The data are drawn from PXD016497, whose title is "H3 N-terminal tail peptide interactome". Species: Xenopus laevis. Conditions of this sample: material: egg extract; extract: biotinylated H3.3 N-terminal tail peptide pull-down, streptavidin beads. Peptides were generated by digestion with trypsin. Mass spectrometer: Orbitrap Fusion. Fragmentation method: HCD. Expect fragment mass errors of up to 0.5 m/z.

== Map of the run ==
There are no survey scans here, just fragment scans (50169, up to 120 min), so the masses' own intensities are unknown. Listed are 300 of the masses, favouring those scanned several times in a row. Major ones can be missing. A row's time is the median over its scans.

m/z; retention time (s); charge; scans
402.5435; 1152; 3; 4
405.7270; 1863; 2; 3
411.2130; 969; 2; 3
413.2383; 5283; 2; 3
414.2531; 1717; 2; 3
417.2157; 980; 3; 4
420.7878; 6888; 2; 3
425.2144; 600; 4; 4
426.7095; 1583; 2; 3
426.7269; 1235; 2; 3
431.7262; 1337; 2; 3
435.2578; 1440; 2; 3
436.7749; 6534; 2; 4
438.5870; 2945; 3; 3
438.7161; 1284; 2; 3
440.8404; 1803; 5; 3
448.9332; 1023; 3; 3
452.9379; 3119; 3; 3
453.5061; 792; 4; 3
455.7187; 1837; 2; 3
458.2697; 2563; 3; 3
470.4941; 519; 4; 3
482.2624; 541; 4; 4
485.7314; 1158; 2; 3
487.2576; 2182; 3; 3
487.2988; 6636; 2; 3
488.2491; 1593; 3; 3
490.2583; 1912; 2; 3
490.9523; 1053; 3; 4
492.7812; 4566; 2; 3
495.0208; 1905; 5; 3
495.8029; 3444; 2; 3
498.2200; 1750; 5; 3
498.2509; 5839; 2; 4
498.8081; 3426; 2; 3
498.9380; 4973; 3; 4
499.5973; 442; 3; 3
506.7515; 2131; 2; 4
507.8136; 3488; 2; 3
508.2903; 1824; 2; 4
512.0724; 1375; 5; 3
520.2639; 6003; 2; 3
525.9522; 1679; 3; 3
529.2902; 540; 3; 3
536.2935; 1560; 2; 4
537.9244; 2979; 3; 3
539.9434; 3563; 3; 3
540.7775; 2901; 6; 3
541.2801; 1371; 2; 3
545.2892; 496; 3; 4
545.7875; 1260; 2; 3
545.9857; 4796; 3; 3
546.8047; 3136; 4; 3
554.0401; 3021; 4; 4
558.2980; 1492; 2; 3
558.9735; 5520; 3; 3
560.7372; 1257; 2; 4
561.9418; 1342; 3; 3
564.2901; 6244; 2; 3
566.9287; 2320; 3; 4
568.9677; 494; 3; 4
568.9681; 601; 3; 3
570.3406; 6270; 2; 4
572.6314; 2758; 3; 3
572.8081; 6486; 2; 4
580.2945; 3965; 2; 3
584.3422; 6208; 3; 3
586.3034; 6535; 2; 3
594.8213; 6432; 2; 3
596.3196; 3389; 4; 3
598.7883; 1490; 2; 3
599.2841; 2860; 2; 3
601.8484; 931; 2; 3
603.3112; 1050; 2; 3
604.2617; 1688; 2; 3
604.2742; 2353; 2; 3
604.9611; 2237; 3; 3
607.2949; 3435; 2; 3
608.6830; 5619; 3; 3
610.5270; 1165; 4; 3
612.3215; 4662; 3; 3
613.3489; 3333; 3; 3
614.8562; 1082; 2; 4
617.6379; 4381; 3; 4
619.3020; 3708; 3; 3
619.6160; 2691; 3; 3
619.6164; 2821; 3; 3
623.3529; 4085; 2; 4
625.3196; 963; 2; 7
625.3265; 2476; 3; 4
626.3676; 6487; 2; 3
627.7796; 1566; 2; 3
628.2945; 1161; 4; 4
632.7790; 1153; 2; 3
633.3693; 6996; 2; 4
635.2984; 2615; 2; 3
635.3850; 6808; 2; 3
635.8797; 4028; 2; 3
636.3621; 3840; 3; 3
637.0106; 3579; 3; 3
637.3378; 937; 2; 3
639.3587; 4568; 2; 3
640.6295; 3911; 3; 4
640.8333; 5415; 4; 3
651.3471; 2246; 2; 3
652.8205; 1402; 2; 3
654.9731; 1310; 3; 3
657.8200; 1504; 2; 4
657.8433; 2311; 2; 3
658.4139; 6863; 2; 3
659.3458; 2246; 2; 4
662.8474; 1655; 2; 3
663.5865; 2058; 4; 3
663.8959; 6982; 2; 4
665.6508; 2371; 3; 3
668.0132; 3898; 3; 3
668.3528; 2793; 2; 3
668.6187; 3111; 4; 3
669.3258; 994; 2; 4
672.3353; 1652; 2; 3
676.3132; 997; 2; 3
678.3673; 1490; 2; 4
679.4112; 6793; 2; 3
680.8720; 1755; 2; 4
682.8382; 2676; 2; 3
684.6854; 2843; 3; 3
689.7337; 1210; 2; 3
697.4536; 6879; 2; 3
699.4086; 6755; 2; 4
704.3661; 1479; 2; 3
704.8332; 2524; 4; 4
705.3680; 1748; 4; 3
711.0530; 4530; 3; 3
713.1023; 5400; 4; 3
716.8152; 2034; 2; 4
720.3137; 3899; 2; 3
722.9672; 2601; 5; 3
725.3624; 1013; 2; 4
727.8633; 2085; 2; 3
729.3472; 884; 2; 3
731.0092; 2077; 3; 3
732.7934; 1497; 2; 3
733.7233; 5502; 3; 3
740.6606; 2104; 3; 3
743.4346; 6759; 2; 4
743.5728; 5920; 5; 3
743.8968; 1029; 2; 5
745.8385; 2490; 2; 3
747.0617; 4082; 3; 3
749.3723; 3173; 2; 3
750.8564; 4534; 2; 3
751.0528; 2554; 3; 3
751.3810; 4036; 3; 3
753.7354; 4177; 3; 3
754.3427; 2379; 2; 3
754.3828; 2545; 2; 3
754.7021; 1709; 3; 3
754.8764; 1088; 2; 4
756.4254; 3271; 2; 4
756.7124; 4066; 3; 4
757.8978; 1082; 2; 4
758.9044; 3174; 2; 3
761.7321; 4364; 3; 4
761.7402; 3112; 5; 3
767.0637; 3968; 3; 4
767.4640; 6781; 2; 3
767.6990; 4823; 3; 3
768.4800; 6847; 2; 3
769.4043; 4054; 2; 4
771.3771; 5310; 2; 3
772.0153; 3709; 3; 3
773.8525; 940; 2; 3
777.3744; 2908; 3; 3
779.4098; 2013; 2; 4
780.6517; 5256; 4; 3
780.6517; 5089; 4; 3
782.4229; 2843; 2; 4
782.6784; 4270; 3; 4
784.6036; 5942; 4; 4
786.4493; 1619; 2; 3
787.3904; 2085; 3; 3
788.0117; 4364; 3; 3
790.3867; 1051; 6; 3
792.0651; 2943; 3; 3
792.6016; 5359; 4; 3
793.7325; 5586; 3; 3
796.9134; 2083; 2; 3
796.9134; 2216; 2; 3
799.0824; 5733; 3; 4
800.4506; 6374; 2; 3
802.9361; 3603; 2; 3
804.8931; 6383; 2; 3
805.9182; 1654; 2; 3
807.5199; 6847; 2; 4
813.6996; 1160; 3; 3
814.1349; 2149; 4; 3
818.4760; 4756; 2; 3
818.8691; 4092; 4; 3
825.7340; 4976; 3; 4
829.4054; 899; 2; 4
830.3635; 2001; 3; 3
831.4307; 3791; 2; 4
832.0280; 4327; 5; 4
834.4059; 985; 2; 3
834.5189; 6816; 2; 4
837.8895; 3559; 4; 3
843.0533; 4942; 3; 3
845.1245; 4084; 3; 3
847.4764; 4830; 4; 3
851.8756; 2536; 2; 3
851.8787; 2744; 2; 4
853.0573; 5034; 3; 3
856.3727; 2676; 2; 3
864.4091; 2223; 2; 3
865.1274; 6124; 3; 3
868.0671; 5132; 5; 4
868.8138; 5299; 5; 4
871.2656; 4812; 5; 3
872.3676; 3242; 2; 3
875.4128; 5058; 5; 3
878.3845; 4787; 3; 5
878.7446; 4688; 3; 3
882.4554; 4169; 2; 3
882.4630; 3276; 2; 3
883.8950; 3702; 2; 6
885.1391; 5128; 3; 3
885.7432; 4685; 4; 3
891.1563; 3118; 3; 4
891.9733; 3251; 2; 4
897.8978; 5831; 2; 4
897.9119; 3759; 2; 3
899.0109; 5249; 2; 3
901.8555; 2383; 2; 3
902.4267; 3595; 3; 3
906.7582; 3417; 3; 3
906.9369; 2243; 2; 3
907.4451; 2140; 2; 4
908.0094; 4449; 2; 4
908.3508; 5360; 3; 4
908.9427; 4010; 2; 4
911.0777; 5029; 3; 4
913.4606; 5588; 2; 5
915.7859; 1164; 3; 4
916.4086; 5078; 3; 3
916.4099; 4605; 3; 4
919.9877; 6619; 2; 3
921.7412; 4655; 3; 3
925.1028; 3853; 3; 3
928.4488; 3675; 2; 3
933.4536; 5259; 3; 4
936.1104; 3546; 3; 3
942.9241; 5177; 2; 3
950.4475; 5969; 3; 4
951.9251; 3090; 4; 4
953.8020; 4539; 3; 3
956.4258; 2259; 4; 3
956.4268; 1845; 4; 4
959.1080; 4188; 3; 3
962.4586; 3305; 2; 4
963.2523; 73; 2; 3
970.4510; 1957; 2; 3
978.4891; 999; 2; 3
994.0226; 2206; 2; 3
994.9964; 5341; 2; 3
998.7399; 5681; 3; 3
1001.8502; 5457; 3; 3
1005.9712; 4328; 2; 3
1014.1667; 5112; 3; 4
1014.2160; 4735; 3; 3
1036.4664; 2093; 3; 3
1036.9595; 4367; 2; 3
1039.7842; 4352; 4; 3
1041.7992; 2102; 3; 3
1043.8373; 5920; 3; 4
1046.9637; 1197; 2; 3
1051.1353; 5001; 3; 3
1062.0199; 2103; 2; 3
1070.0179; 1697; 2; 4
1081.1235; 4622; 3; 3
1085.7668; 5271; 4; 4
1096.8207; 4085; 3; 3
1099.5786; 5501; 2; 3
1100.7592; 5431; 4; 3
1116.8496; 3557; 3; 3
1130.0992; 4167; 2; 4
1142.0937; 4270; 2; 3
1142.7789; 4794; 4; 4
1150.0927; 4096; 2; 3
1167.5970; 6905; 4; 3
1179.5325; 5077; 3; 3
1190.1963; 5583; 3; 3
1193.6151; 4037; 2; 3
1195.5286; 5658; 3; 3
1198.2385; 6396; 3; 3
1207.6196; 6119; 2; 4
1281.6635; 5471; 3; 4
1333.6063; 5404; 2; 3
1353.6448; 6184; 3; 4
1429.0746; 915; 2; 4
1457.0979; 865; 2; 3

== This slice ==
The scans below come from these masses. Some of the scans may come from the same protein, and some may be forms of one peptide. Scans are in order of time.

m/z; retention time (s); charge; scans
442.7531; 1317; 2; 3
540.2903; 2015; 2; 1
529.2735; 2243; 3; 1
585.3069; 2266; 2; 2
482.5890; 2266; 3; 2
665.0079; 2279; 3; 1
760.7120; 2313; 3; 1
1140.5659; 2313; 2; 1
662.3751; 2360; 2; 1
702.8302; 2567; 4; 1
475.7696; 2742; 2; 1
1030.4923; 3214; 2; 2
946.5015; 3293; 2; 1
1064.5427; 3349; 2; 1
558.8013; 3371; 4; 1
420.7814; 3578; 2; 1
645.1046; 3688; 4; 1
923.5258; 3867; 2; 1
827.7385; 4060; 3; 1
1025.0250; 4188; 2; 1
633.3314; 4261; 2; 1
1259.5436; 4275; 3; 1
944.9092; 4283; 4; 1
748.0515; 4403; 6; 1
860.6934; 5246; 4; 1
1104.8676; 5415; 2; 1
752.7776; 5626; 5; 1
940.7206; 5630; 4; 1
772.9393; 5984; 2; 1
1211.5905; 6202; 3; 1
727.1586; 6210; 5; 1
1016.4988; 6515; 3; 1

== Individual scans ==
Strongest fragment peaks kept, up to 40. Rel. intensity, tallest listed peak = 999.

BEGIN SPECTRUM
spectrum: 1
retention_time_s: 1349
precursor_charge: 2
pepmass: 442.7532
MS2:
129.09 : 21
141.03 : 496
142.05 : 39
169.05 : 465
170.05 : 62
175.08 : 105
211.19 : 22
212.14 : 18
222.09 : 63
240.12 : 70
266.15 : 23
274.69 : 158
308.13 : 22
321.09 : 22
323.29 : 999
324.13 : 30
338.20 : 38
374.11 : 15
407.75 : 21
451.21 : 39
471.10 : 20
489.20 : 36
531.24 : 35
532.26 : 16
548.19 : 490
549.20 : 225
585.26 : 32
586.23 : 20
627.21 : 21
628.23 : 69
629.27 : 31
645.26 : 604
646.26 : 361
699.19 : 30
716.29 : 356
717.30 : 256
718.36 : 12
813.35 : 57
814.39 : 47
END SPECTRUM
Ranked matches:
1) APAPPLYR, probability 0.99
Source protein: a variant or close relative of 60S ribosomal protein L18a (XELAEV_18021206mg, A0A974HR59)
Labelled peaks:
* 141.03 = a2
* 169.05 = b2
* 175.08 = y1
* 222.09 = b3-H2O
* 240.12 = b3
* 274.69 = y4 2+
* 321.09 = y2-NH3
* 323.29 = y5 2+
* 338.20 = y2
* 451.21 = y3
* 531.24 = y4-NH3
* 532.26 = y4-NH3 isotope
* 548.19 = y4
* 549.20 = y4 isotope
* 628.23 = y5-NH3
* 629.27 = y5-NH3 isotope
* 645.26 = y5
* 716.29 = y6
* 813.35 = y7

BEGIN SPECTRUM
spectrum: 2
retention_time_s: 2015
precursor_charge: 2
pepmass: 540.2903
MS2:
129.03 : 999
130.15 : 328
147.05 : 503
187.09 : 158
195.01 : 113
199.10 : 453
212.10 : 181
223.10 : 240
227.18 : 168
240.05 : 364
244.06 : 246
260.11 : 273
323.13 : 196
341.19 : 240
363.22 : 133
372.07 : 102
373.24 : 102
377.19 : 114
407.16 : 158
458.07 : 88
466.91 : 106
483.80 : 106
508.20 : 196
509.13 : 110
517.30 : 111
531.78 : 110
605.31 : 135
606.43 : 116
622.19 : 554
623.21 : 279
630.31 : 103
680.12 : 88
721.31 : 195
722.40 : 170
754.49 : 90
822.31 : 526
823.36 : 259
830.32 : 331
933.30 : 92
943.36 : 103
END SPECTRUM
Ranked matches:
1) EQTVNTFLK, probability 0.99
Source protein: Leukotriene A-4 hydrolase (lta4h.L, Q6IP81)
Labelled peaks:
* 129.03 = y1-H2O
* 147.05 = y1
* 240.05 = b2-H2O
* 260.11 = y2
* 407.16 = y3
* 458.07 = b4
* 508.20 = y4
* 622.19 = y5
* 623.21 = y5 isotope
* 721.31 = y6
* 822.31 = y7
* 823.36 = y7 isotope
* 933.30 = b8

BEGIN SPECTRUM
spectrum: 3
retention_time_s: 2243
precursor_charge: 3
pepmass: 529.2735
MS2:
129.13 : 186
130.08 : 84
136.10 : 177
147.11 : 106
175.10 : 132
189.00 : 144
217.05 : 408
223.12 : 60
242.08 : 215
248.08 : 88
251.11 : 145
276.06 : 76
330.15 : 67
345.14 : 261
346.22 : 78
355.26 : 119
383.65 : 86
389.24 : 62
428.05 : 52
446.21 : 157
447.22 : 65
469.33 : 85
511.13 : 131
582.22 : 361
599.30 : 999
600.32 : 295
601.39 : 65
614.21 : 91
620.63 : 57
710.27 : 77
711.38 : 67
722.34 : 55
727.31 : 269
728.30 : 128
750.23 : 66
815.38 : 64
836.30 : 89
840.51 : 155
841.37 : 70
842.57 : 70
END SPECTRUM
Ranked matches:
1) HLMEAPANYITPTK, probability 0.99
Source protein: Cytosol aminopeptidase (lap3.L, Q6NU90)
Labelled peaks:
* 129.13 = y1-H2O
* 136.10 = Y immonium
* 147.11 = y1
* 223.12 = a2
* 248.08 = y2
* 251.11 = b2
* 345.14 = y3
* 446.21 = y4
* 447.22 = y4 isotope
* 511.13 = b4
* 582.22 = b5
* 722.34 = y6
* 750.23 = b7
* 836.30 = y7

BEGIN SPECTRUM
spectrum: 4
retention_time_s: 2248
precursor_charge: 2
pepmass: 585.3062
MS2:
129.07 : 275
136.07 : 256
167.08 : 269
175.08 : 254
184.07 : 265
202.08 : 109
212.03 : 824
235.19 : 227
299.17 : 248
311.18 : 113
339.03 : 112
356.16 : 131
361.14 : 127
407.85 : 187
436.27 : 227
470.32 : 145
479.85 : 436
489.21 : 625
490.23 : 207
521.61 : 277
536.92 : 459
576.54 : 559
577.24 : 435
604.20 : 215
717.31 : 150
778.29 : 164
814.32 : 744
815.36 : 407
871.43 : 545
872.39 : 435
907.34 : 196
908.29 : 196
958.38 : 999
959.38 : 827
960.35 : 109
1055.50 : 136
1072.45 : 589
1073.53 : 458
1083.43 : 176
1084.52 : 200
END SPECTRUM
Ranked matches:
1) PNSGPLDKWR, probability 0.99
Source protein: Rpl10-prov protein (rpl10.S, Q7ZXK4)
Labelled peaks:
* 175.08 = y1
* 184.07 = a2
* 212.03 = b2
* 299.17 = b3
* 339.03 = b4-NH3
* 356.16 = b4
* 361.14 = y2
* 407.85 = y6 2+
* 436.27 = y7 2+
* 479.85 = y8 2+
* 489.21 = y3
* 490.23 = y3 isotope
* 536.92 = y9 2+
* 576.54 = prec-H2O 2+
* 577.24 = prec-NH3 2+
* 604.20 = y4
* 717.31 = y5
* 814.32 = y6
* 815.36 = y6 isotope
* 871.43 = y7
* 958.38 = y8
* 1055.50 = y9-NH3
* 1072.45 = y9
* 1073.53 = y9 isotope

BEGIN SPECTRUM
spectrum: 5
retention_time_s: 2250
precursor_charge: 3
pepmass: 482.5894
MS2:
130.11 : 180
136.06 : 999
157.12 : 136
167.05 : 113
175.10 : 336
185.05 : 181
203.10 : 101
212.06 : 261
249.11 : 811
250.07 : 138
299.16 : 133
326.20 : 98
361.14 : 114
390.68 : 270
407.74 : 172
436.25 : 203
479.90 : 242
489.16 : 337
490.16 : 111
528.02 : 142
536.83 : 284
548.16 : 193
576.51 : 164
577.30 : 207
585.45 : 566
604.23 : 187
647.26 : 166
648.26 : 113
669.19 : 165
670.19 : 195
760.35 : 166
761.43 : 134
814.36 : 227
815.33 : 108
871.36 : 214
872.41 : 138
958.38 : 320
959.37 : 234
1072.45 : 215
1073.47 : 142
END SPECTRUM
Relative to scan 4, this peptide measures about 276.15 Da heavier. The peaks in common include that scan's y6, y6 2+, y7, y7 2+, y8, y8 2+, y9 and y9 2+.
Ranked matches:
1) YIPNSGPLDKWR, probability 0.99
Source protein: Rpl10-prov protein (rpl10.S, Q7ZXK4)
Labelled peaks:
* 136.06 = Y immonium
* 175.10 = y1
* 249.11 = a2
* 361.14 = y2
* 390.68 = y10 3+
* 407.74 = y6 2+
* 436.25 = y7 2+
* 479.90 = y8 2+
* 489.16 = y3
* 490.16 = y3 isotope
* 536.83 = y9 2+
* 585.45 = y10 2+
* 604.23 = y4
* 814.36 = y6
* 815.33 = y6 isotope
* 871.36 = y7
* 872.41 = y7 isotope
* 958.38 = y8
* 959.37 = y8 isotope
* 1072.45 = y9
* 1073.47 = y9 isotope

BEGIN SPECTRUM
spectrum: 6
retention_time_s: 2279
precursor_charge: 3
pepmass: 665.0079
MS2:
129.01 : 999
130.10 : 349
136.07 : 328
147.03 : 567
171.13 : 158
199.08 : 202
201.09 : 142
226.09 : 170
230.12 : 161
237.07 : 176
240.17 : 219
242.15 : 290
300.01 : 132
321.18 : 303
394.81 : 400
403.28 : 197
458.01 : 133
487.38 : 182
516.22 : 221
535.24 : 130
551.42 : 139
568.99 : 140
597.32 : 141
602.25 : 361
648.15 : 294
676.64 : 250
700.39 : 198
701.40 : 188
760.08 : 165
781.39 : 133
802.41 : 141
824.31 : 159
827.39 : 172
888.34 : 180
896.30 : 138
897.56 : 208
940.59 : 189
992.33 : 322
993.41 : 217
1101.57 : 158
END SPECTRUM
Ranked matches:
1) [Acetyl]-ASGSDSKSDDLSTAILKQK, probability 0.90
Source protein: a variant or close relative of Transitional endoplasmic reticulum ATPase (vcp, P23787)
Labelled peaks:
* 129.01 = y1-H2O
* 147.03 = y1
* 201.09 = b2
* 230.12 = a3
* 403.28 = y3
* 516.22 = y4
* 700.39 = y6
* 940.59 = y18 2+
* 992.33 = b10
* 993.41 = b10 isotope

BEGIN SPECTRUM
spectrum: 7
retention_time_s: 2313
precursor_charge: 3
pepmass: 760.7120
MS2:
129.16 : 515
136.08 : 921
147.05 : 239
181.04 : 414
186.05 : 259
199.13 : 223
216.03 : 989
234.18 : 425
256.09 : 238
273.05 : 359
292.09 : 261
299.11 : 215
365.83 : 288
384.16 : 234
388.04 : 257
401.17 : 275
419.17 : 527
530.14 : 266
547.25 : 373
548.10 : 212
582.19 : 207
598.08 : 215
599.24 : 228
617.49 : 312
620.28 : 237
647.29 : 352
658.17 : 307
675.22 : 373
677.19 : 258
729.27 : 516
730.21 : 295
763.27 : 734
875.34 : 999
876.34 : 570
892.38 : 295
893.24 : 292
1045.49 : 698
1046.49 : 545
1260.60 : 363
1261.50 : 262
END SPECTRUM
Ranked matches:
1) SQGQSQLYQSQGLLSQQGQSK, probability 0.99
Source protein: Eukaryotic translation initiation factor 4 gamma 2 (NAT1, Q5KTT8)
Labelled peaks:
* 136.08 = Y immonium
* 147.05 = y1
* 216.03 = b2
* 234.18 = y2
* 256.09 = b3-NH3
* 273.05 = b3
* 384.16 = b4-NH3
* 401.17 = b4
* 419.17 = y4
* 530.14 = y5-NH3
* 547.25 = y5
* 599.24 = b6-NH3
* 647.29 = b12 2+
* 675.22 = y6
* 729.27 = b7
* 730.21 = b7 isotope
* 875.34 = y8
* 876.34 = y8 isotope
* 892.38 = b8
* 1045.49 = y10
* 1046.49 = y10 isotope
* 1260.60 = y12
* 1261.50 = y12 isotope

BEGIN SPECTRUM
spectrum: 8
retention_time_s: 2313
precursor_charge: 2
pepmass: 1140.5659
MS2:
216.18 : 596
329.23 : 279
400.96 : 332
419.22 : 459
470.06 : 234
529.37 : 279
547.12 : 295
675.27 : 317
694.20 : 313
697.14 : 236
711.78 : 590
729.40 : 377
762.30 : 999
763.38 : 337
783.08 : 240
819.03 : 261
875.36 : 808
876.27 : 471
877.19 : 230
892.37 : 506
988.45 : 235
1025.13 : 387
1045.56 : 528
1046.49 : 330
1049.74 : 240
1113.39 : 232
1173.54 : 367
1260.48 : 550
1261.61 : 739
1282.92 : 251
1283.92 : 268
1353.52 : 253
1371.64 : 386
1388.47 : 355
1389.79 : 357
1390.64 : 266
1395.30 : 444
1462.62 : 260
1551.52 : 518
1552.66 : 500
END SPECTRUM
Same neutral mass as scan 7, in a different charge state and at about the same time. The peaks in common include that scan's b7, b8, y4, y5, y6, y8, y10 and y12.
Ranked matches:
1) SQGQSQLYQSQGLLSQQGQSK, probability 0.99
Source protein: Eukaryotic translation initiation factor 4 gamma 2 (NAT1, Q5KTT8)
Labelled peaks:
* 216.18 = b2
* 400.96 = b4
* 419.22 = y4
* 470.06 = b5-H2O
* 529.37 = y5-H2O
* 547.12 = y5
* 675.27 = y6
* 729.40 = b7
* 762.30 = y7
* 763.38 = y7 isotope
* 875.36 = y8
* 876.27 = y8 isotope
* 892.37 = b8
* 988.45 = y9
* 1045.56 = y10
* 1046.49 = y10 isotope
* 1173.54 = y11
* 1260.48 = y12
* 1388.47 = y13
* 1551.52 = y14
* 1552.66 = y14 isotope

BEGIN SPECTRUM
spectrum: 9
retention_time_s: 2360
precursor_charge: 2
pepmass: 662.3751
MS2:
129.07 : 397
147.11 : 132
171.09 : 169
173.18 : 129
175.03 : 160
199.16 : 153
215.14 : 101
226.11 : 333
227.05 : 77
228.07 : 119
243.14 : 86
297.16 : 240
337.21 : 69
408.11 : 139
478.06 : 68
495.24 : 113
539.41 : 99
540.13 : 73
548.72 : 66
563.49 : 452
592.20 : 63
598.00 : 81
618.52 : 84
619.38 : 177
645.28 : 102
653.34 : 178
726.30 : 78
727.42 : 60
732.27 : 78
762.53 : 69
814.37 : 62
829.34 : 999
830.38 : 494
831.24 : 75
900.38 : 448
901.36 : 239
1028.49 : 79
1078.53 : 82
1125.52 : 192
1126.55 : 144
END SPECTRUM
Ranked matches:
1) PTPKAPSPPLYR, probability 0.99
Source protein: 60S ribosomal protein L18a (XELAEV_18021206mg, A0A974HR59)
Labelled peaks:
* 171.09 = a2
* 175.03 = y1
* 199.16 = b2
* 478.06 = b5-NH3
* 495.24 = b5
* 563.49 = y10 2+
* 592.20 = b6
* 645.28 = y5
* 653.34 = prec-H2O 2+
* 732.27 = y6
* 829.34 = y7
* 830.38 = y7 isotope
* 900.38 = y8
* 901.36 = y8 isotope
* 1028.49 = y9
* 1125.52 = y10
* 1126.55 = y10 isotope

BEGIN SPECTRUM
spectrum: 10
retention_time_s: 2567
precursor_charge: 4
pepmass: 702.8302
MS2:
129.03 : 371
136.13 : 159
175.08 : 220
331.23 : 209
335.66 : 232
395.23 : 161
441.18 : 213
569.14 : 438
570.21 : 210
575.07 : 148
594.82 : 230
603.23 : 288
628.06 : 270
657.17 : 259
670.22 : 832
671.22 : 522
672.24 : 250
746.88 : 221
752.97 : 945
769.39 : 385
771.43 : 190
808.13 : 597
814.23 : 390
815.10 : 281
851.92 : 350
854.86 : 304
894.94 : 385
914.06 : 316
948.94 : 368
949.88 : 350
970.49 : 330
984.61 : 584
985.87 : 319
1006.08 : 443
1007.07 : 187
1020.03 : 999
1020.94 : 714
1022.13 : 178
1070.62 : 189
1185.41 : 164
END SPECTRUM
Ranked matches:
1) SGTHNMYREYRDLTTAAAVTQCYR as its M+1 isotope, probability 0.90
Source protein: 60S ribosomal protein L18a (XELAEV_18021206mg, A0A974HR59)
Labelled peaks:
* 136.13 = Y immonium
* 175.08 = y1
* 335.66 = y5 2+
* 441.18 = y3
* 569.14 = y4
* 570.21 = y4 isotope
* 628.06 = b6
* 670.22 = y5
* 746.88 = b12-H2O 2+
* 769.39 = y6
* 854.86 = y21 3+
* 948.94 = b16 2+
* 984.61 = b17 2+
* 1020.03 = b18 2+

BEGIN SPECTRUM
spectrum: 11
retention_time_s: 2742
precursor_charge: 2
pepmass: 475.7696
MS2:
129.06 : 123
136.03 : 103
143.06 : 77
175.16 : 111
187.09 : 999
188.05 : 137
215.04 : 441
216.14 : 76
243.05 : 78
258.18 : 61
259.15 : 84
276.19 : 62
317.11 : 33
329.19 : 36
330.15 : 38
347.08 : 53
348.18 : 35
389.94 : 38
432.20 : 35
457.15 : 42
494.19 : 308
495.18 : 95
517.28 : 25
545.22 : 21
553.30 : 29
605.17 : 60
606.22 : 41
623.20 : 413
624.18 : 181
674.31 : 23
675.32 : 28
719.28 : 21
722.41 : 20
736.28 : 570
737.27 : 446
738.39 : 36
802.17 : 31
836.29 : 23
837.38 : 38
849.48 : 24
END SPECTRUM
Ranked matches:
1) TLIEFATR, probability 0.99
Source protein: Cytosol aminopeptidase (lap3.L, Q6NU90)
Labelled peaks:
* 175.16 = y1
* 187.09 = a2
* 215.04 = b2
* 259.15 = y2-NH3
* 276.19 = y2
* 329.19 = y3-H2O
* 330.15 = y3-NH3
* 347.08 = y3
* 457.15 = b4
* 494.19 = y4
* 495.18 = y4 isotope
* 605.17 = y5-H2O
* 623.20 = y5
* 624.18 = y5 isotope
* 675.32 = b6
* 719.28 = y6-NH3
* 736.28 = y6
* 849.48 = y7

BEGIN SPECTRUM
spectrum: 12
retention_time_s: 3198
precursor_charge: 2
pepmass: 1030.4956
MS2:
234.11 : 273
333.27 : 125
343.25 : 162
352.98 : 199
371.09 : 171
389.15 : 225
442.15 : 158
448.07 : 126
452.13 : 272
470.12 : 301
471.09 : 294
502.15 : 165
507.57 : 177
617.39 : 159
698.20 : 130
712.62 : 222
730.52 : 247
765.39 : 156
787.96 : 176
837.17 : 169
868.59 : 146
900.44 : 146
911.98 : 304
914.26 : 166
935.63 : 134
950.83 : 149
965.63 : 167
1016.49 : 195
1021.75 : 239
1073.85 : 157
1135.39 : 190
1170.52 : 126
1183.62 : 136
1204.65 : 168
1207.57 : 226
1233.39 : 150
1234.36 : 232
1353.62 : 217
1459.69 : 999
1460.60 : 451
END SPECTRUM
Ranked matches:
1) ETASVLPEHMEESLSSVSK, probability 0.99
Source protein: Nuclear pore complex protein Nup133 (XELAEV_18018579mg, A0A974DD84)
Labelled peaks:
* 234.11 = y2
* 333.27 = y3
* 371.09 = b4-H2O
* 389.15 = b4
* 470.12 = b5-H2O
* 617.39 = y11 2+
* 730.52 = y13 2+
* 965.63 = y9
* 1021.75 = prec-H2O 2+
* 1353.62 = b12
* 1459.69 = y13
* 1460.60 = y13 isotope

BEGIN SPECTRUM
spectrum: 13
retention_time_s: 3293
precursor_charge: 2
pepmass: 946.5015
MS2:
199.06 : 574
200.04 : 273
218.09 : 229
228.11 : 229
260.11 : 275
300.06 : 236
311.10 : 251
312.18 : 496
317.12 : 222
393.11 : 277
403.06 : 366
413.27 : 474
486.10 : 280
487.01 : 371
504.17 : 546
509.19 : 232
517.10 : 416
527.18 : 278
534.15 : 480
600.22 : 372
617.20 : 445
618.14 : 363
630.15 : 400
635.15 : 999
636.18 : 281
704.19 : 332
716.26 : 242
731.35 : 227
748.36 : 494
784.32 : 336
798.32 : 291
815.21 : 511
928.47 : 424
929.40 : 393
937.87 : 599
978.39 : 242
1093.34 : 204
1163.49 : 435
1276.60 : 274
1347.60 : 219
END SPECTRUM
Ranked matches:
1) QVTESALADLNNIGKYR, probability 0.90
Source protein: Cytosol aminopeptidase (lap3.L, Q6NU90)
Labelled peaks:
* 228.11 = b2
* 311.10 = b3-H2O
* 312.18 = b3-NH3
* 527.18 = b5-H2O
* 937.87 = prec-H2O 2+
* 1163.49 = y10
* 1276.60 = y11
* 1347.60 = y12

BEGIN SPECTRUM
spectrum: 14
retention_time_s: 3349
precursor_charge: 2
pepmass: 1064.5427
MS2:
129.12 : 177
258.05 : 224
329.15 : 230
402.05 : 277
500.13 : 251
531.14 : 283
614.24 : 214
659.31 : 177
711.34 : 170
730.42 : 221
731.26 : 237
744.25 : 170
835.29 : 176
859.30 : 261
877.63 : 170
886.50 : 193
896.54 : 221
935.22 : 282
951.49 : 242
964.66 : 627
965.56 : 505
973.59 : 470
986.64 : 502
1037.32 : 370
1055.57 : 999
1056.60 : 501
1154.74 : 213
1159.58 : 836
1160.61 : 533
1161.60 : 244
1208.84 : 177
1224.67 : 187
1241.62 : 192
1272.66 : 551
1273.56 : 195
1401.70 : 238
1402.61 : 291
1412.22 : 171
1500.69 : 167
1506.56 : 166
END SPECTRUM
Ranked matches:
1) SIGVNQQEIWNEAKENIR, probability 0.99
Source protein: Cytosol aminopeptidase (lap3.L, Q6NU90)
Labelled peaks:
* 258.05 = b3
* 329.15 = a4
* 402.05 = y3
* 531.14 = y4
* 659.31 = y5
* 730.42 = y6
* 859.30 = y7
* 877.63 = y14-H2O 2+
* 886.50 = y14 2+
* 951.49 = b9-H2O
* 964.66 = y16 2+
* 973.59 = y8
* 1055.57 = prec-H2O 2+
* 1159.58 = y9
* 1160.61 = y9 isotope
* 1241.62 = a11
* 1272.66 = y10
* 1273.56 = y10 isotope
* 1401.70 = y11

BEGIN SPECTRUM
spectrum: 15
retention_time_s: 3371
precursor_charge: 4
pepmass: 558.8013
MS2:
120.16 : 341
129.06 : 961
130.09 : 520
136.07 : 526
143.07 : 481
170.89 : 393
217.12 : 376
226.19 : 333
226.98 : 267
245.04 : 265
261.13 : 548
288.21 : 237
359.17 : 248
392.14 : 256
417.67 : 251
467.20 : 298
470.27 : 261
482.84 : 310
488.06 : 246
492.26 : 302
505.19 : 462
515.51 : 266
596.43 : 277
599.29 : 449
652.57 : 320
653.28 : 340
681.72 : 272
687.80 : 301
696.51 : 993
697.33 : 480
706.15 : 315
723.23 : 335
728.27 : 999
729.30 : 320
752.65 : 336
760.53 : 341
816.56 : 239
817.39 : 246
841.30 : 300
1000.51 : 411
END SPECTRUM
Ranked matches:
1) KGLNADEISLRPAQSFLMNK, probability 0.90
Source protein: a variant or close relative of Eukaryotic translation initiation factor 4 gamma 2 (NAT1, Q5KTT8)
Labelled peaks:
* 120.16 = F immonium
* 129.06 = y1-H2O
* 261.13 = y2
* 392.14 = y3
* 467.20 = b5-NH3
* 505.19 = y4
* 596.43 = y10 2+
* 599.29 = b6 or b11 2+
* 653.28 = y11 2+
* 696.51 = y12 2+
* 728.27 = b7
* 729.30 = b7 isotope
* 817.39 = y14 2+
* 841.30 = b8

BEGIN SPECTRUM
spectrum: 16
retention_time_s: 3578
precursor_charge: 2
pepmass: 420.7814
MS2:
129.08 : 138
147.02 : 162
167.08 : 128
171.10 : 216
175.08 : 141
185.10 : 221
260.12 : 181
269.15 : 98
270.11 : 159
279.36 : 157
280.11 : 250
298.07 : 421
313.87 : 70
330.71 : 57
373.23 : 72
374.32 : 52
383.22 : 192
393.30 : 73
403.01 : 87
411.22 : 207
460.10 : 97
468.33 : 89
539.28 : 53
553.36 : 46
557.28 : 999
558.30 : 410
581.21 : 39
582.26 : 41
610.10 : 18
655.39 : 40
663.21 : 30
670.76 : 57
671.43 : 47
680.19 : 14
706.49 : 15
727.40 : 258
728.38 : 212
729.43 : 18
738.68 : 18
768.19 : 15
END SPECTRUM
Ranked matches:
1) IGIPSLLK, probability 0.99
Source protein: Nucleoporin NDC1 (ndc1, Q6AX31)
Labelled peaks:
* 129.08 = y1-H2O
* 147.02 = y1
* 171.10 = b2
* 260.12 = y2
* 270.11 = y5-H2O 2+
* 279.36 = y5 2+
* 373.23 = y3
* 468.33 = b5
* 539.28 = y5-H2O
* 553.36 = a6
* 557.28 = y5
* 558.30 = y5 isotope
* 581.21 = b6
* 727.40 = y7

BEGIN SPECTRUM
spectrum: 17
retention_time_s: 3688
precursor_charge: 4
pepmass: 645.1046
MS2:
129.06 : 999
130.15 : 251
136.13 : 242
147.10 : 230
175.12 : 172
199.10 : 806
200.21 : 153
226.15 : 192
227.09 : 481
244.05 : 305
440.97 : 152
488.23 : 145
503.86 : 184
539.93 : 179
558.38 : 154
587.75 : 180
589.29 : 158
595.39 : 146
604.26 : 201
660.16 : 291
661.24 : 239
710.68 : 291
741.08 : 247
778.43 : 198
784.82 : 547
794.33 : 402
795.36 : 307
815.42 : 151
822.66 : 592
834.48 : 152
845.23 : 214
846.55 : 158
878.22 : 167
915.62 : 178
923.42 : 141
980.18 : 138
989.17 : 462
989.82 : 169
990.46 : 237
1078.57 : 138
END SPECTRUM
Ranked matches:
1) ILMDKPEMTVVLEGVKPHQWVK, probability 0.90
Source protein: Aminopeptidase (LOC733291, A4IFW8)
Labelled peaks:
* 129.06 = y1-H2O
* 147.10 = y1
* 199.10 = a2
* 227.09 = b2
* 440.97 = y11 3+
* 539.93 = y9 2+
* 595.39 = b16 3+ or y10-H2O 2+
* 604.26 = y10 2+
* 710.68 = y12 2+
* 784.82 = y20 3+
* 794.33 = y6
* 980.18 = y17-H2O 2+
* 989.17 = y17 2+
* 1078.57 = y9

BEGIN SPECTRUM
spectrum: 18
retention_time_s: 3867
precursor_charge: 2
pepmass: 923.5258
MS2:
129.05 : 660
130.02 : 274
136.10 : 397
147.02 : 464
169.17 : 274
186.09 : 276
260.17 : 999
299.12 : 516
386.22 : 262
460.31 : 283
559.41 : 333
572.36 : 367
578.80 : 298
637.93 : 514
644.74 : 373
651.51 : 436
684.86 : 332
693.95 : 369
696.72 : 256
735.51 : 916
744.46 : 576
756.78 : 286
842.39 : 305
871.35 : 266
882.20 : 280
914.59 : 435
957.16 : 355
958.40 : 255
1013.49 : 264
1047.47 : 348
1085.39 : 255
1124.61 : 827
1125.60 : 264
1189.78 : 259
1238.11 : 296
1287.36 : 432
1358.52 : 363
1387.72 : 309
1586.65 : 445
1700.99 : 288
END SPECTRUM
Ranked matches:
1) NALSADLRSPVYVTVLK, probability 0.99
Source protein: Aminopeptidase (LOC733291, A4IFW8)
Labelled peaks:
* 129.05 = y1-H2O
* 136.10 = Y immonium
* 147.02 = y1
* 169.17 = b2-NH3
* 186.09 = b2
* 260.17 = y2
* 299.12 = b3
* 386.22 = b4
* 460.31 = y4
* 559.41 = y5
* 572.36 = b6
* 637.93 = y11 2+
* 693.95 = b13 2+
* 744.46 = b14 2+
* 914.59 = prec-H2O 2+
* 1124.61 = b11
* 1125.60 = b11 isotope
* 1586.65 = b15

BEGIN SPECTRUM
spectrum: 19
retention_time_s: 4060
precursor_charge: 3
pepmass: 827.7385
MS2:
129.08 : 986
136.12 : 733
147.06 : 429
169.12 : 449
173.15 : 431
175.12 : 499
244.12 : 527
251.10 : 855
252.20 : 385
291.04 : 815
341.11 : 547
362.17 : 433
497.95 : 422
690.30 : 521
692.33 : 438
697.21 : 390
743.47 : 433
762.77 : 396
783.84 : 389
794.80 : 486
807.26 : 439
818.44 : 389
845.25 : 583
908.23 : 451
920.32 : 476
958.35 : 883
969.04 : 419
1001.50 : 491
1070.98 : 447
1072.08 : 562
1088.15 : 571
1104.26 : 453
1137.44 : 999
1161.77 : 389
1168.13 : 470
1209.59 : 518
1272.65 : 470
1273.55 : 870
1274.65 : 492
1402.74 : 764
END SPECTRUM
Ranked matches:
1) EKEEESLILTTAGENFDNAVSGK, probability 0.90
Source protein: Cytosol aminopeptidase (lap3.L, Q6NU90)
Labelled peaks:
* 147.06 = y1
* 291.04 = y3
* 690.30 = y7
* 762.77 = y15 2+
* 845.25 = b7
* 958.35 = b8
* 1137.44 = y11
* 1168.13 = b22 2+
* 1273.55 = b11
* 1274.65 = b11 isotope

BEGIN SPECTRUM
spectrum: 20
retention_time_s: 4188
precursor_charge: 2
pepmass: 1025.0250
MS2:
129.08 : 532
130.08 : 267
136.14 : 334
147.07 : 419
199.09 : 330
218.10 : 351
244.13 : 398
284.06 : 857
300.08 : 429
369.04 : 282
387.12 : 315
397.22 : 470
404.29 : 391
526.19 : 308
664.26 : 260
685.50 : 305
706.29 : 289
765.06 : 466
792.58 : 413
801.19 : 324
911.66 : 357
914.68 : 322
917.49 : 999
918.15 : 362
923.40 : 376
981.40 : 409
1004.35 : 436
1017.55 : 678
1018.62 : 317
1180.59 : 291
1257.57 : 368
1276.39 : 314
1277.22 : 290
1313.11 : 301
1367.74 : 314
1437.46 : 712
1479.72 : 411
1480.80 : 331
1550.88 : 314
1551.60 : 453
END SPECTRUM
Ranked matches:
1) SKPWIEEQQMGAFLSVAK, probability 0.99
Source protein: Cytosol aminopeptidase (lap3.L, Q6NU90)
Labelled peaks:
* 129.08 = y1-H2O
* 147.07 = y1
* 199.09 = b2-NH3
* 218.10 = y2
* 404.29 = y4
* 526.19 = y10 2+
* 664.26 = y6
* 792.58 = y8
* 917.49 = y16 2+
* 923.40 = y9
* 981.40 = b8-NH3 or y17 2+
* 1257.57 = b10
* 1437.46 = y13
* 1550.88 = y14

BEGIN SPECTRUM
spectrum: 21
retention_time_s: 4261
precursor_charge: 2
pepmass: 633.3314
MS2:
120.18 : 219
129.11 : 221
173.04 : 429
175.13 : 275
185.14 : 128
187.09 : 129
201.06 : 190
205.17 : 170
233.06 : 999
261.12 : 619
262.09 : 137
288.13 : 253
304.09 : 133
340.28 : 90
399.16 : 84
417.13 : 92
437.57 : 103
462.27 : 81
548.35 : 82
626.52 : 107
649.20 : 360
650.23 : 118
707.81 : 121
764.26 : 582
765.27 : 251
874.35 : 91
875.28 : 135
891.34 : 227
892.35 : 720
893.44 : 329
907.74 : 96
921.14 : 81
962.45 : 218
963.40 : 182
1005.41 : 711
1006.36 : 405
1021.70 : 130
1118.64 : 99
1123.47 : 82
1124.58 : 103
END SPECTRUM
Ranked matches:
1) FLLQDTMELR, probability 0.99
Source protein: Eukaryotic translation initiation factor 4 gamma 2 (NAT1, Q5KTT8)
Labelled peaks:
* 175.13 = y1
* 233.06 = a2
* 261.12 = b2
* 288.13 = y2
* 399.16 = y3-H2O
* 417.13 = y3
* 548.35 = y4
* 649.20 = y5
* 650.23 = y5 isotope
* 764.26 = y6
* 765.27 = y6 isotope
* 874.35 = y7-H2O
* 875.28 = y7-NH3
* 892.35 = y7
* 893.44 = y7 isotope
* 1005.41 = y8
* 1006.36 = y8 isotope
* 1118.64 = y9

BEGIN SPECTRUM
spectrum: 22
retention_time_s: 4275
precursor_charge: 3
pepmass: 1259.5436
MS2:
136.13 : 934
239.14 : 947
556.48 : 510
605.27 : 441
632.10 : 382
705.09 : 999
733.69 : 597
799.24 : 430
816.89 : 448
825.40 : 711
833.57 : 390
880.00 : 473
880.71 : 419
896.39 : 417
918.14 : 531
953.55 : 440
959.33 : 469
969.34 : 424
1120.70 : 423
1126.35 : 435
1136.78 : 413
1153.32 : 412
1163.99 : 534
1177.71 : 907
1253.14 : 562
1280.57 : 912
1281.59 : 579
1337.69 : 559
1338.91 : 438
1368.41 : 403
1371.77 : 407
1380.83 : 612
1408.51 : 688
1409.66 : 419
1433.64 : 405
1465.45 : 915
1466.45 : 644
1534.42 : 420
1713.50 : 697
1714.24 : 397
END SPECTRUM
Ranked matches:
1) GFGSFRFPAGGQAGAGPSQGAGGGSDGSHFTEEEDDLYG, probability 0.90
Source protein: a variant or close relative of Transitional endoplasmic reticulum ATPase (vcp, P23787)
Labelled peaks:
* 136.13 = Y immonium
* 239.14 = y2
* 605.27 = b12 2+
* 705.09 = b15 2+
* 733.69 = b16 2+
* 799.24 = b7
* 825.40 = b18 2+
* 896.39 = b8
* 918.14 = b20 2+
* 953.55 = b21 2+
* 969.34 = y8
* 1280.57 = b13 or b29 2+
* 1337.69 = b14
* 1408.51 = b15
* 1409.66 = b15 isotope
* 1713.50 = b36 2+

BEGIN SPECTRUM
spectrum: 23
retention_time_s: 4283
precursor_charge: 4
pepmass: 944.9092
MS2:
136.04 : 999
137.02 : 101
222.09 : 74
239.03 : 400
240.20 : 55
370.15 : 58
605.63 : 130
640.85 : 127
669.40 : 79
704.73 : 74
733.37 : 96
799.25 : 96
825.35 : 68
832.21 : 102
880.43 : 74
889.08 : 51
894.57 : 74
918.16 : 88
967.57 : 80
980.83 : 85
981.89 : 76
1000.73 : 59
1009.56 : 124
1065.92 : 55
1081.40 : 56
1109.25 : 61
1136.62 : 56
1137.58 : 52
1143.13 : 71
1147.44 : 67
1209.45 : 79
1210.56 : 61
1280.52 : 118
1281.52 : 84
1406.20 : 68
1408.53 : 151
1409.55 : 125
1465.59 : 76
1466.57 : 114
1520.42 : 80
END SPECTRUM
The same neutral mass as scan 22, at another charge and at about the same time. The peaks in common include scan 22's b7, b12 2+, b15, b15 2+, b16 2+, b18 2+, b20 2+ and y2.
Ranked matches:
1) GFGSFRFPAGGQAGAGPSQGAGGGSDGSHFTEEEDDLYG, probability 0.90
Source protein: a variant or close relative of Transitional endoplasmic reticulum ATPase (vcp, P23787)
Labelled peaks:
* 136.04 = Y immonium
* 239.03 = y2
* 605.63 = b12 2+
* 640.85 = b13 2+
* 669.40 = b14 2+
* 704.73 = b15 2+
* 733.37 = b16 2+
* 799.25 = b7
* 825.35 = b18 2+
* 880.43 = b19-H2O 2+
* 918.16 = b20 2+
* 967.57 = b9
* 1081.40 = b11
* 1147.44 = y23-H2O 2+
* 1209.45 = b12
* 1210.56 = b12 isotope
* 1280.52 = b13 or b29 2+
* 1408.53 = b15
* 1409.55 = b15 isotope
* 1465.59 = b16

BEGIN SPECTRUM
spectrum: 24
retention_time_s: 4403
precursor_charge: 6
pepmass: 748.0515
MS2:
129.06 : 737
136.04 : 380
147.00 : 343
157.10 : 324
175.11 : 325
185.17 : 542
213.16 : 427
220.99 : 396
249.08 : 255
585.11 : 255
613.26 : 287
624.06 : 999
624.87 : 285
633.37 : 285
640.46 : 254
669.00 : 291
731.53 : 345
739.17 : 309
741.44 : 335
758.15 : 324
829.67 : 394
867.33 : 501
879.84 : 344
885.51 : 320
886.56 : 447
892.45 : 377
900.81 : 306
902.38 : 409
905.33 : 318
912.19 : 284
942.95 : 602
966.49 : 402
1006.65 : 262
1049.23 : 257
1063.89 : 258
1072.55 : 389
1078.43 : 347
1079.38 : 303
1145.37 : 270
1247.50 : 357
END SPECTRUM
Ranked matches:
1) VEAIYTKFESSPEHDVLLTEIYGEQAWALLTLYGKSPER, probability 0.50
2) PQMEVTTKYQSDFPTPHSLPQQTRAALPPPDNLGVNTHLR as its M+1 isotope, probability 0.10
3) other, probability 0.40
More than one sequence is compatible with the scan.
Source protein: Interferon-induced protein with tetratricopeptide repeats 5-like (LOC108696976, A0A8J1L8U7), if the peptide is right
Labelled peaks (first sequence):
* 136.04 = Y immonium
* 157.10 = y1-H2O
* 175.11 = y1
* 585.11 = b10 2+
* 741.44 = b13 2+
* 867.33 = b15 2+ or y15 2+
* 1145.37 = b20 2+ or b30 3+

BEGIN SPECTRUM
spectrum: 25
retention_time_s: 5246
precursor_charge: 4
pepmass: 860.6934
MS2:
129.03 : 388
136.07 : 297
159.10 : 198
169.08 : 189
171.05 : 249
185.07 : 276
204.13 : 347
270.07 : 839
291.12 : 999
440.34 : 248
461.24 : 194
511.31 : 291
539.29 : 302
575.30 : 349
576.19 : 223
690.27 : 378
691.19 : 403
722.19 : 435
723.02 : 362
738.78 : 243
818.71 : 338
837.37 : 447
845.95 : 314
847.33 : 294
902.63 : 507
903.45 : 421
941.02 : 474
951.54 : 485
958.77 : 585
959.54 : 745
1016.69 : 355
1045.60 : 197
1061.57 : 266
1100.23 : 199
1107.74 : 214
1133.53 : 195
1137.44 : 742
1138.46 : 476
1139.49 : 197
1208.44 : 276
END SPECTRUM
Relative to scan 19, the neutral mass is about 958.55 Da heavier. The peaks in common include scan 19's y3, y7 and y11.
Ranked matches:
1) GLVLGVYEKEKEEESLILTTAGENFDNAVSGK, probability 0.99
Source protein: Cytosol aminopeptidase (lap3.L, Q6NU90)
Labelled peaks:
* 129.03 = y1-H2O
* 136.07 = Y immonium
* 171.05 = b2
* 204.13 = y2
* 270.07 = b3
* 291.12 = y3
* 440.34 = b5
* 461.24 = y5
* 511.31 = a6
* 539.29 = b6
* 575.30 = y6
* 690.27 = y7
* 818.71 = y16 2+
* 837.37 = y8
* 845.95 = b15 2+
* 902.63 = b16 2+
* 951.54 = y9
* 958.77 = b17 2+
* 959.54 = b9
* 1107.74 = b20-H2O 2+
* 1137.44 = y11
* 1138.46 = y11 isotope
* 1208.44 = y12

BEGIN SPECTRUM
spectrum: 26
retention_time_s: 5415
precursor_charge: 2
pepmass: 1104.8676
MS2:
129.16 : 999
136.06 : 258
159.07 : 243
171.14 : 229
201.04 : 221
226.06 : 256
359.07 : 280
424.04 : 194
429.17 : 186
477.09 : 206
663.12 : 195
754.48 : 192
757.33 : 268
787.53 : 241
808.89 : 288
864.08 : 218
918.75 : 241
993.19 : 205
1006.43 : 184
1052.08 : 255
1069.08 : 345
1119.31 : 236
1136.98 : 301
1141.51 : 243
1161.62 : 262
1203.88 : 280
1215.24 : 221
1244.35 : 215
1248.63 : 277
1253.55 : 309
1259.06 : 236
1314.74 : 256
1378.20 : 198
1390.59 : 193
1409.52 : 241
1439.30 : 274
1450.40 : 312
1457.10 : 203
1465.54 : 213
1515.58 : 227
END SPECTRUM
Ranked matches: none found

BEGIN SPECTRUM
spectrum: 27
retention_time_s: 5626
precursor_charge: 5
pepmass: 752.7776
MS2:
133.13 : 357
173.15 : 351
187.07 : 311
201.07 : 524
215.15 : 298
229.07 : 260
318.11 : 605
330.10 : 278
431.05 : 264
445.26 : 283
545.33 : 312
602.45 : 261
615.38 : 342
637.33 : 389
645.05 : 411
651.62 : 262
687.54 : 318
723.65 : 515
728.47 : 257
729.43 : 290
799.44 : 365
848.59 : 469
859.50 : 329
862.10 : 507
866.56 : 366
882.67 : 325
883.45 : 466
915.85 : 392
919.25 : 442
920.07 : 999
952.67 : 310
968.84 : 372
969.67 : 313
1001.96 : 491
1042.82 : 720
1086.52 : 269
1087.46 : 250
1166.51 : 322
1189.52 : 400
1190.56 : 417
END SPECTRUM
Ranked matches:
1) LSDDVDLEQVANETHGHVGADLAALCSEAALQAIRK, probability 0.90
Source protein: Transitional endoplasmic reticulum ATPase (vcp, P23787)
Labelled peaks:
* 173.15 = a2
* 201.07 = b2
* 431.05 = b4
* 615.38 = y5
* 651.62 = y12 2+
* 687.54 = y13 2+
* 728.47 = y6
* 799.44 = y7
* 915.85 = y27 3+
* 1086.52 = y10
* 1166.51 = y23 2+
* 1189.52 = y11

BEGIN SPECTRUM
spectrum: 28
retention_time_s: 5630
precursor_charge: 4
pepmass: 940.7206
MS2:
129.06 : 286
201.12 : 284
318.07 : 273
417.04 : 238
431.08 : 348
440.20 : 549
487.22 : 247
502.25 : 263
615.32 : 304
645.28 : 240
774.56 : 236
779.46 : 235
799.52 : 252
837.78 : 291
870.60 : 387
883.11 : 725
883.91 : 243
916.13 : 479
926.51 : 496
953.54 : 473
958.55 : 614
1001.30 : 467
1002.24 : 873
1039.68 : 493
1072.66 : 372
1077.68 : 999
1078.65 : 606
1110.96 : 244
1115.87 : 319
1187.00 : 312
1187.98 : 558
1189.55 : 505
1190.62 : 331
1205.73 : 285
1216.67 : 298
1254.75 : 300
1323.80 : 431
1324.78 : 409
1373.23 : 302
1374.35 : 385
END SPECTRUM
Same neutral mass as scan 27, at another charge and at about the same time. Shared peaks include scan 27's b2, b4, y5, y7, y11 and y27 3+.
Ranked matches:
1) LSDDVDLEQVANETHGHVGADLAALCSEAALQAIRK, probability 0.90
Source protein: Transitional endoplasmic reticulum ATPase (vcp, P23787)
Labelled peaks:
* 129.06 = y1-H2O
* 201.12 = b2
* 431.08 = b4
* 487.22 = y4
* 502.25 = a5
* 615.32 = y5
* 645.28 = b6
* 779.46 = y15 2+
* 799.52 = y7
* 870.60 = y8
* 883.11 = y26 3+
* 916.13 = y27 3+
* 958.55 = y28 3+
* 1077.68 = y31 3+
* 1110.96 = y32 3+
* 1115.87 = y22 2+ or b33 3+
* 1189.55 = y11
* 1190.62 = y11 isotope
* 1216.67 = y35 3+
* 1323.80 = y26 2+
* 1373.23 = y27 2+

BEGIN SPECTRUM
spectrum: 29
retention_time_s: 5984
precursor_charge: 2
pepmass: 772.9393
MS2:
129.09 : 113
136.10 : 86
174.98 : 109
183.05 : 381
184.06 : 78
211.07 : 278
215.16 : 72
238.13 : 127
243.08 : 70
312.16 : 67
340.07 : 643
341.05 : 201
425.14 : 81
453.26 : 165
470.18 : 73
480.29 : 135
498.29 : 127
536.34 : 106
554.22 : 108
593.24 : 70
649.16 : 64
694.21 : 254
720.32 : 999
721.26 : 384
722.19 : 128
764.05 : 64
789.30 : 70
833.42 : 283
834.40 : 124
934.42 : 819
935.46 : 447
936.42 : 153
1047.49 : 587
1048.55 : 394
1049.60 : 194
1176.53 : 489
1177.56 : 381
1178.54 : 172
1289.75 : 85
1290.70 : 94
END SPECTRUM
Ranked matches:
1) GTPLEITLPFSLTR, probability 0.99
Source protein: Leukotriene A-4 hydrolase (lta4h.L, Q6IP81)
Labelled peaks:
* 174.98 = y1
* 238.13 = b3-H2O
* 470.18 = a5
* 480.29 = b5-H2O
* 498.29 = b5
* 593.24 = b6-H2O
* 694.21 = b7-H2O or y12 2+
* 720.32 = y6
* 721.26 = y6 isotope
* 764.05 = prec-H2O 2+
* 833.42 = y7
* 834.40 = y7 isotope
* 934.42 = y8
* 935.46 = y8 isotope
* 1047.49 = y9
* 1048.55 = y9 isotope
* 1176.53 = y10
* 1177.56 = y10 isotope
* 1289.75 = y11

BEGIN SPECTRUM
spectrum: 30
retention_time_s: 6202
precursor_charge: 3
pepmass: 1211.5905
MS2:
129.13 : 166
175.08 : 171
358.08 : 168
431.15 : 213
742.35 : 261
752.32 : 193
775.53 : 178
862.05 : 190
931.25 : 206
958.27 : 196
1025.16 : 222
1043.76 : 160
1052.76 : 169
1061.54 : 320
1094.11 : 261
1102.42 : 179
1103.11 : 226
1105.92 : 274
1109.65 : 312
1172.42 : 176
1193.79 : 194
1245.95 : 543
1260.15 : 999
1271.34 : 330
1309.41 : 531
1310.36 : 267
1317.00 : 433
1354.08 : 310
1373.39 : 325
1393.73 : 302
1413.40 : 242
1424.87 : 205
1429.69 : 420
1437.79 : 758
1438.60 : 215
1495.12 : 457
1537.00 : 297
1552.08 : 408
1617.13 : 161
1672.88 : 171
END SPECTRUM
Ranked matches: no reliable match

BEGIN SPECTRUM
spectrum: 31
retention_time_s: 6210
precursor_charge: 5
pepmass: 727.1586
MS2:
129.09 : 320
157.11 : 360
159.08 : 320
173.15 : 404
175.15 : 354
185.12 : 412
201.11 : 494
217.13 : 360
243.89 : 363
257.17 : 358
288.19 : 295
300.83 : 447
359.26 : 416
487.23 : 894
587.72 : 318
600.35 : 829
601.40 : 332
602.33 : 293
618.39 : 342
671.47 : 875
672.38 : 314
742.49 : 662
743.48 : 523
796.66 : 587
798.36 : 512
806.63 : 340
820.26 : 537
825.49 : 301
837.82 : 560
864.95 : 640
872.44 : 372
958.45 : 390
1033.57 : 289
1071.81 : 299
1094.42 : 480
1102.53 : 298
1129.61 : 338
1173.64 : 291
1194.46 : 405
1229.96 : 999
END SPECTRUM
Against scan 27, this peptide measures about 128.10 Da lighter. Recurring here: scan 27's b2. Moved by the same mass: scan 27's y5 to 487.23 (y4 here), y6 to 600.35 (y5 here), y7 to 671.47 (y6 here), y10 to 958.45 (y9 here).
Ranked matches:
1) LSDDVDLEQVANETHGHVGADLAALCSEAALQAIR, probability 0.90
Source protein: Transitional endoplasmic reticulum ATPase (vcp, P23787)
Labelled peaks:
* 157.11 = y1-H2O
* 173.15 = a2
* 175.15 = y1
* 201.11 = b2
* 288.19 = y2
* 300.83 = y5 2+
* 359.26 = y3
* 487.23 = y4
* 600.35 = y5
* 601.40 = y5 isotope
* 671.47 = y6
* 672.38 = y6 isotope
* 742.49 = y7
* 796.66 = b23 3+
* 820.26 = b24 3+
* 958.45 = y9
* 1173.64 = y34 3+
* 1194.46 = b23 2+
* 1229.96 = b24 2+

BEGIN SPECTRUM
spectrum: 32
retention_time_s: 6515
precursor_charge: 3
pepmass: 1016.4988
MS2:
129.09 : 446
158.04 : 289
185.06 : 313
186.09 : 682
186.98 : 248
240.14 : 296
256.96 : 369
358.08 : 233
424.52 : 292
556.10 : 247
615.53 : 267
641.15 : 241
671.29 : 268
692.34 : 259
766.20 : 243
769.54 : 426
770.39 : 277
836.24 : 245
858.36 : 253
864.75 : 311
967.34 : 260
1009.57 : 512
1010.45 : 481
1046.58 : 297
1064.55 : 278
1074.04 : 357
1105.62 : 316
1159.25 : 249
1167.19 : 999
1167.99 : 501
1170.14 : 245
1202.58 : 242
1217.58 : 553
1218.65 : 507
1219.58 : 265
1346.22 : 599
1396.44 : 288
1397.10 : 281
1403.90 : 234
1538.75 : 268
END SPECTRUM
Ranked matches:
1) NAATEDLWESLEQASGKPIAAVMNSWTK, probability 0.90
Source protein: Aminopeptidase (LOC733291, A4IFW8)
Labelled peaks:
* 129.09 = y1-H2O or b3 2+
* 158.04 = a2
* 186.09 = b2
* 240.14 = b3-NH3
* 256.96 = b3
* 358.08 = b4
* 766.20 = y6
* 836.24 = y16-H2O 2+ or y16-NH3 2+
* 1009.57 = y19 2+
* 1074.04 = y20 2+
* 1167.19 = y21 2+
* 1202.58 = a11
* 1217.58 = y11
* 1218.65 = y11 isotope
* 1396.44 = y25 2+

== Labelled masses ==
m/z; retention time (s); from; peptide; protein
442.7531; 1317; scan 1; APAPPLYR; a variant or close relative of 60S ribosomal protein L18a (A0A974HR59)
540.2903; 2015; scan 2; EQTVNTFLK; lta4h.L
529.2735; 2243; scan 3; HLMEAPANYITPTK; lap3.L
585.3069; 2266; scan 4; PNSGPLDKWR; rpl10.S
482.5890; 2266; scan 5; YIPNSGPLDKWR; rpl10.S
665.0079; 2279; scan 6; [Acetyl]-ASGSDSKSDDLSTAILKQK; a variant or close relative of vcp
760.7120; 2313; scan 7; SQGQSQLYQSQGLLSQQGQSK; NAT1
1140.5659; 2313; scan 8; SQGQSQLYQSQGLLSQQGQSK; NAT1
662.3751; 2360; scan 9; PTPKAPSPPLYR; 60S ribosomal protein L18a (A0A974HR59)
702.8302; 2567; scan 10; SGTHNMYREYRDLTTAAAVTQCYR as its M+1 isotope; 60S ribosomal protein L18a (A0A974HR59)
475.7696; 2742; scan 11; TLIEFATR; lap3.L
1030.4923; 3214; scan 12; ETASVLPEHMEESLSSVSK; Nuclear pore complex protein Nup133 (A0A974DD84)
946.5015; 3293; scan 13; QVTESALADLNNIGKYR; lap3.L
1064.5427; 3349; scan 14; SIGVNQQEIWNEAKENIR; lap3.L
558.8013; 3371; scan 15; KGLNADEISLRPAQSFLMNK; a variant or close relative of NAT1
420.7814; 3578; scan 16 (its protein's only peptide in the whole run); IGIPSLLK; ndc1 (rests on one peptide)
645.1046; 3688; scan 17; ILMDKPEMTVVLEGVKPHQWVK; Aminopeptidase (A4IFW8)
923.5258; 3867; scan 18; NALSADLRSPVYVTVLK; Aminopeptidase (A4IFW8)
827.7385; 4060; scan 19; EKEEESLILTTAGENFDNAVSGK; lap3.L
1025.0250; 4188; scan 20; SKPWIEEQQMGAFLSVAK; lap3.L
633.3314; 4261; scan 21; FLLQDTMELR; NAT1
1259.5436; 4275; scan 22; GFGSFRFPAGGQAGAGPSQGAGGGSDGSHFTEEEDDLYG; a variant or close relative of vcp
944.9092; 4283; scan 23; GFGSFRFPAGGQAGAGPSQGAGGGSDGSHFTEEEDDLYG; a variant or close relative of vcp
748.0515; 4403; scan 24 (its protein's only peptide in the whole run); VEAIYTKFESSPEHDVLLTEIYGEQAWALLTLYGKSPER (only a guess); Interferon-induced protein with tetratricopeptide repeats 5-like (A0A8J1L8U7), if the peptide is right (rests on one peptide)
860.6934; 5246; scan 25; GLVLGVYEKEKEEESLILTTAGENFDNAVSGK; lap3.L
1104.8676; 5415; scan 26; unlabelled; -
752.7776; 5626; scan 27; LSDDVDLEQVANETHGHVGADLAALCSEAALQAIRK; vcp
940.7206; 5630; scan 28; LSDDVDLEQVANETHGHVGADLAALCSEAALQAIRK; vcp
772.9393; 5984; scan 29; GTPLEITLPFSLTR; lta4h.L
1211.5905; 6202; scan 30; unlabelled; -
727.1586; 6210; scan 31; LSDDVDLEQVANETHGHVGADLAALCSEAALQAIR; vcp
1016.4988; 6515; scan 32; NAATEDLWESLEQASGKPIAAVMNSWTK; Aminopeptidase (A4IFW8)

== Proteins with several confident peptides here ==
- Scans 1, 9 and 10: 3 peptides of 60S ribosomal protein L18a (XELAEV_18021206mg, A0A974HR59) or of its close relatives.
- Scans 2 and 29: 2 peptides of Leukotriene A-4 hydrolase (lta4h.L, Q6IP81). These scans cover residues 80-93 and 579-587 of its 609 residues.
- Scans 3, 11, 13, 14, 19, 20 and 25: 7 peptides of Cytosol aminopeptidase (lap3.L, Q6NU90). These scans cover residues 9-40, 79-96, 175-188, 210-227, 415-431 and 480-487 of its 495 residues.
- Scans 4 and 5: 2 peptides of Rpl10-prov protein (rpl10.S, Q7ZXK4). These scans cover residues 199-210 of its 215 residues.
- Scans 6, 22, 23, 27, 28 and 31: 4 peptides of Transitional endoplasmic reticulum ATPase (vcp, P23787) or of its close relatives.
- Scans 7, 8, 15 and 21: 3 peptides of Eukaryotic translation initiation factor 4 gamma 2 (NAT1, Q5KTT8) or of its close relatives.
- Scans 17, 18 and 32: 3 peptides of Aminopeptidase (LOC733291, A4IFW8). These scans cover residues 468-495, 555-576 and 733-749 of its 915 residues.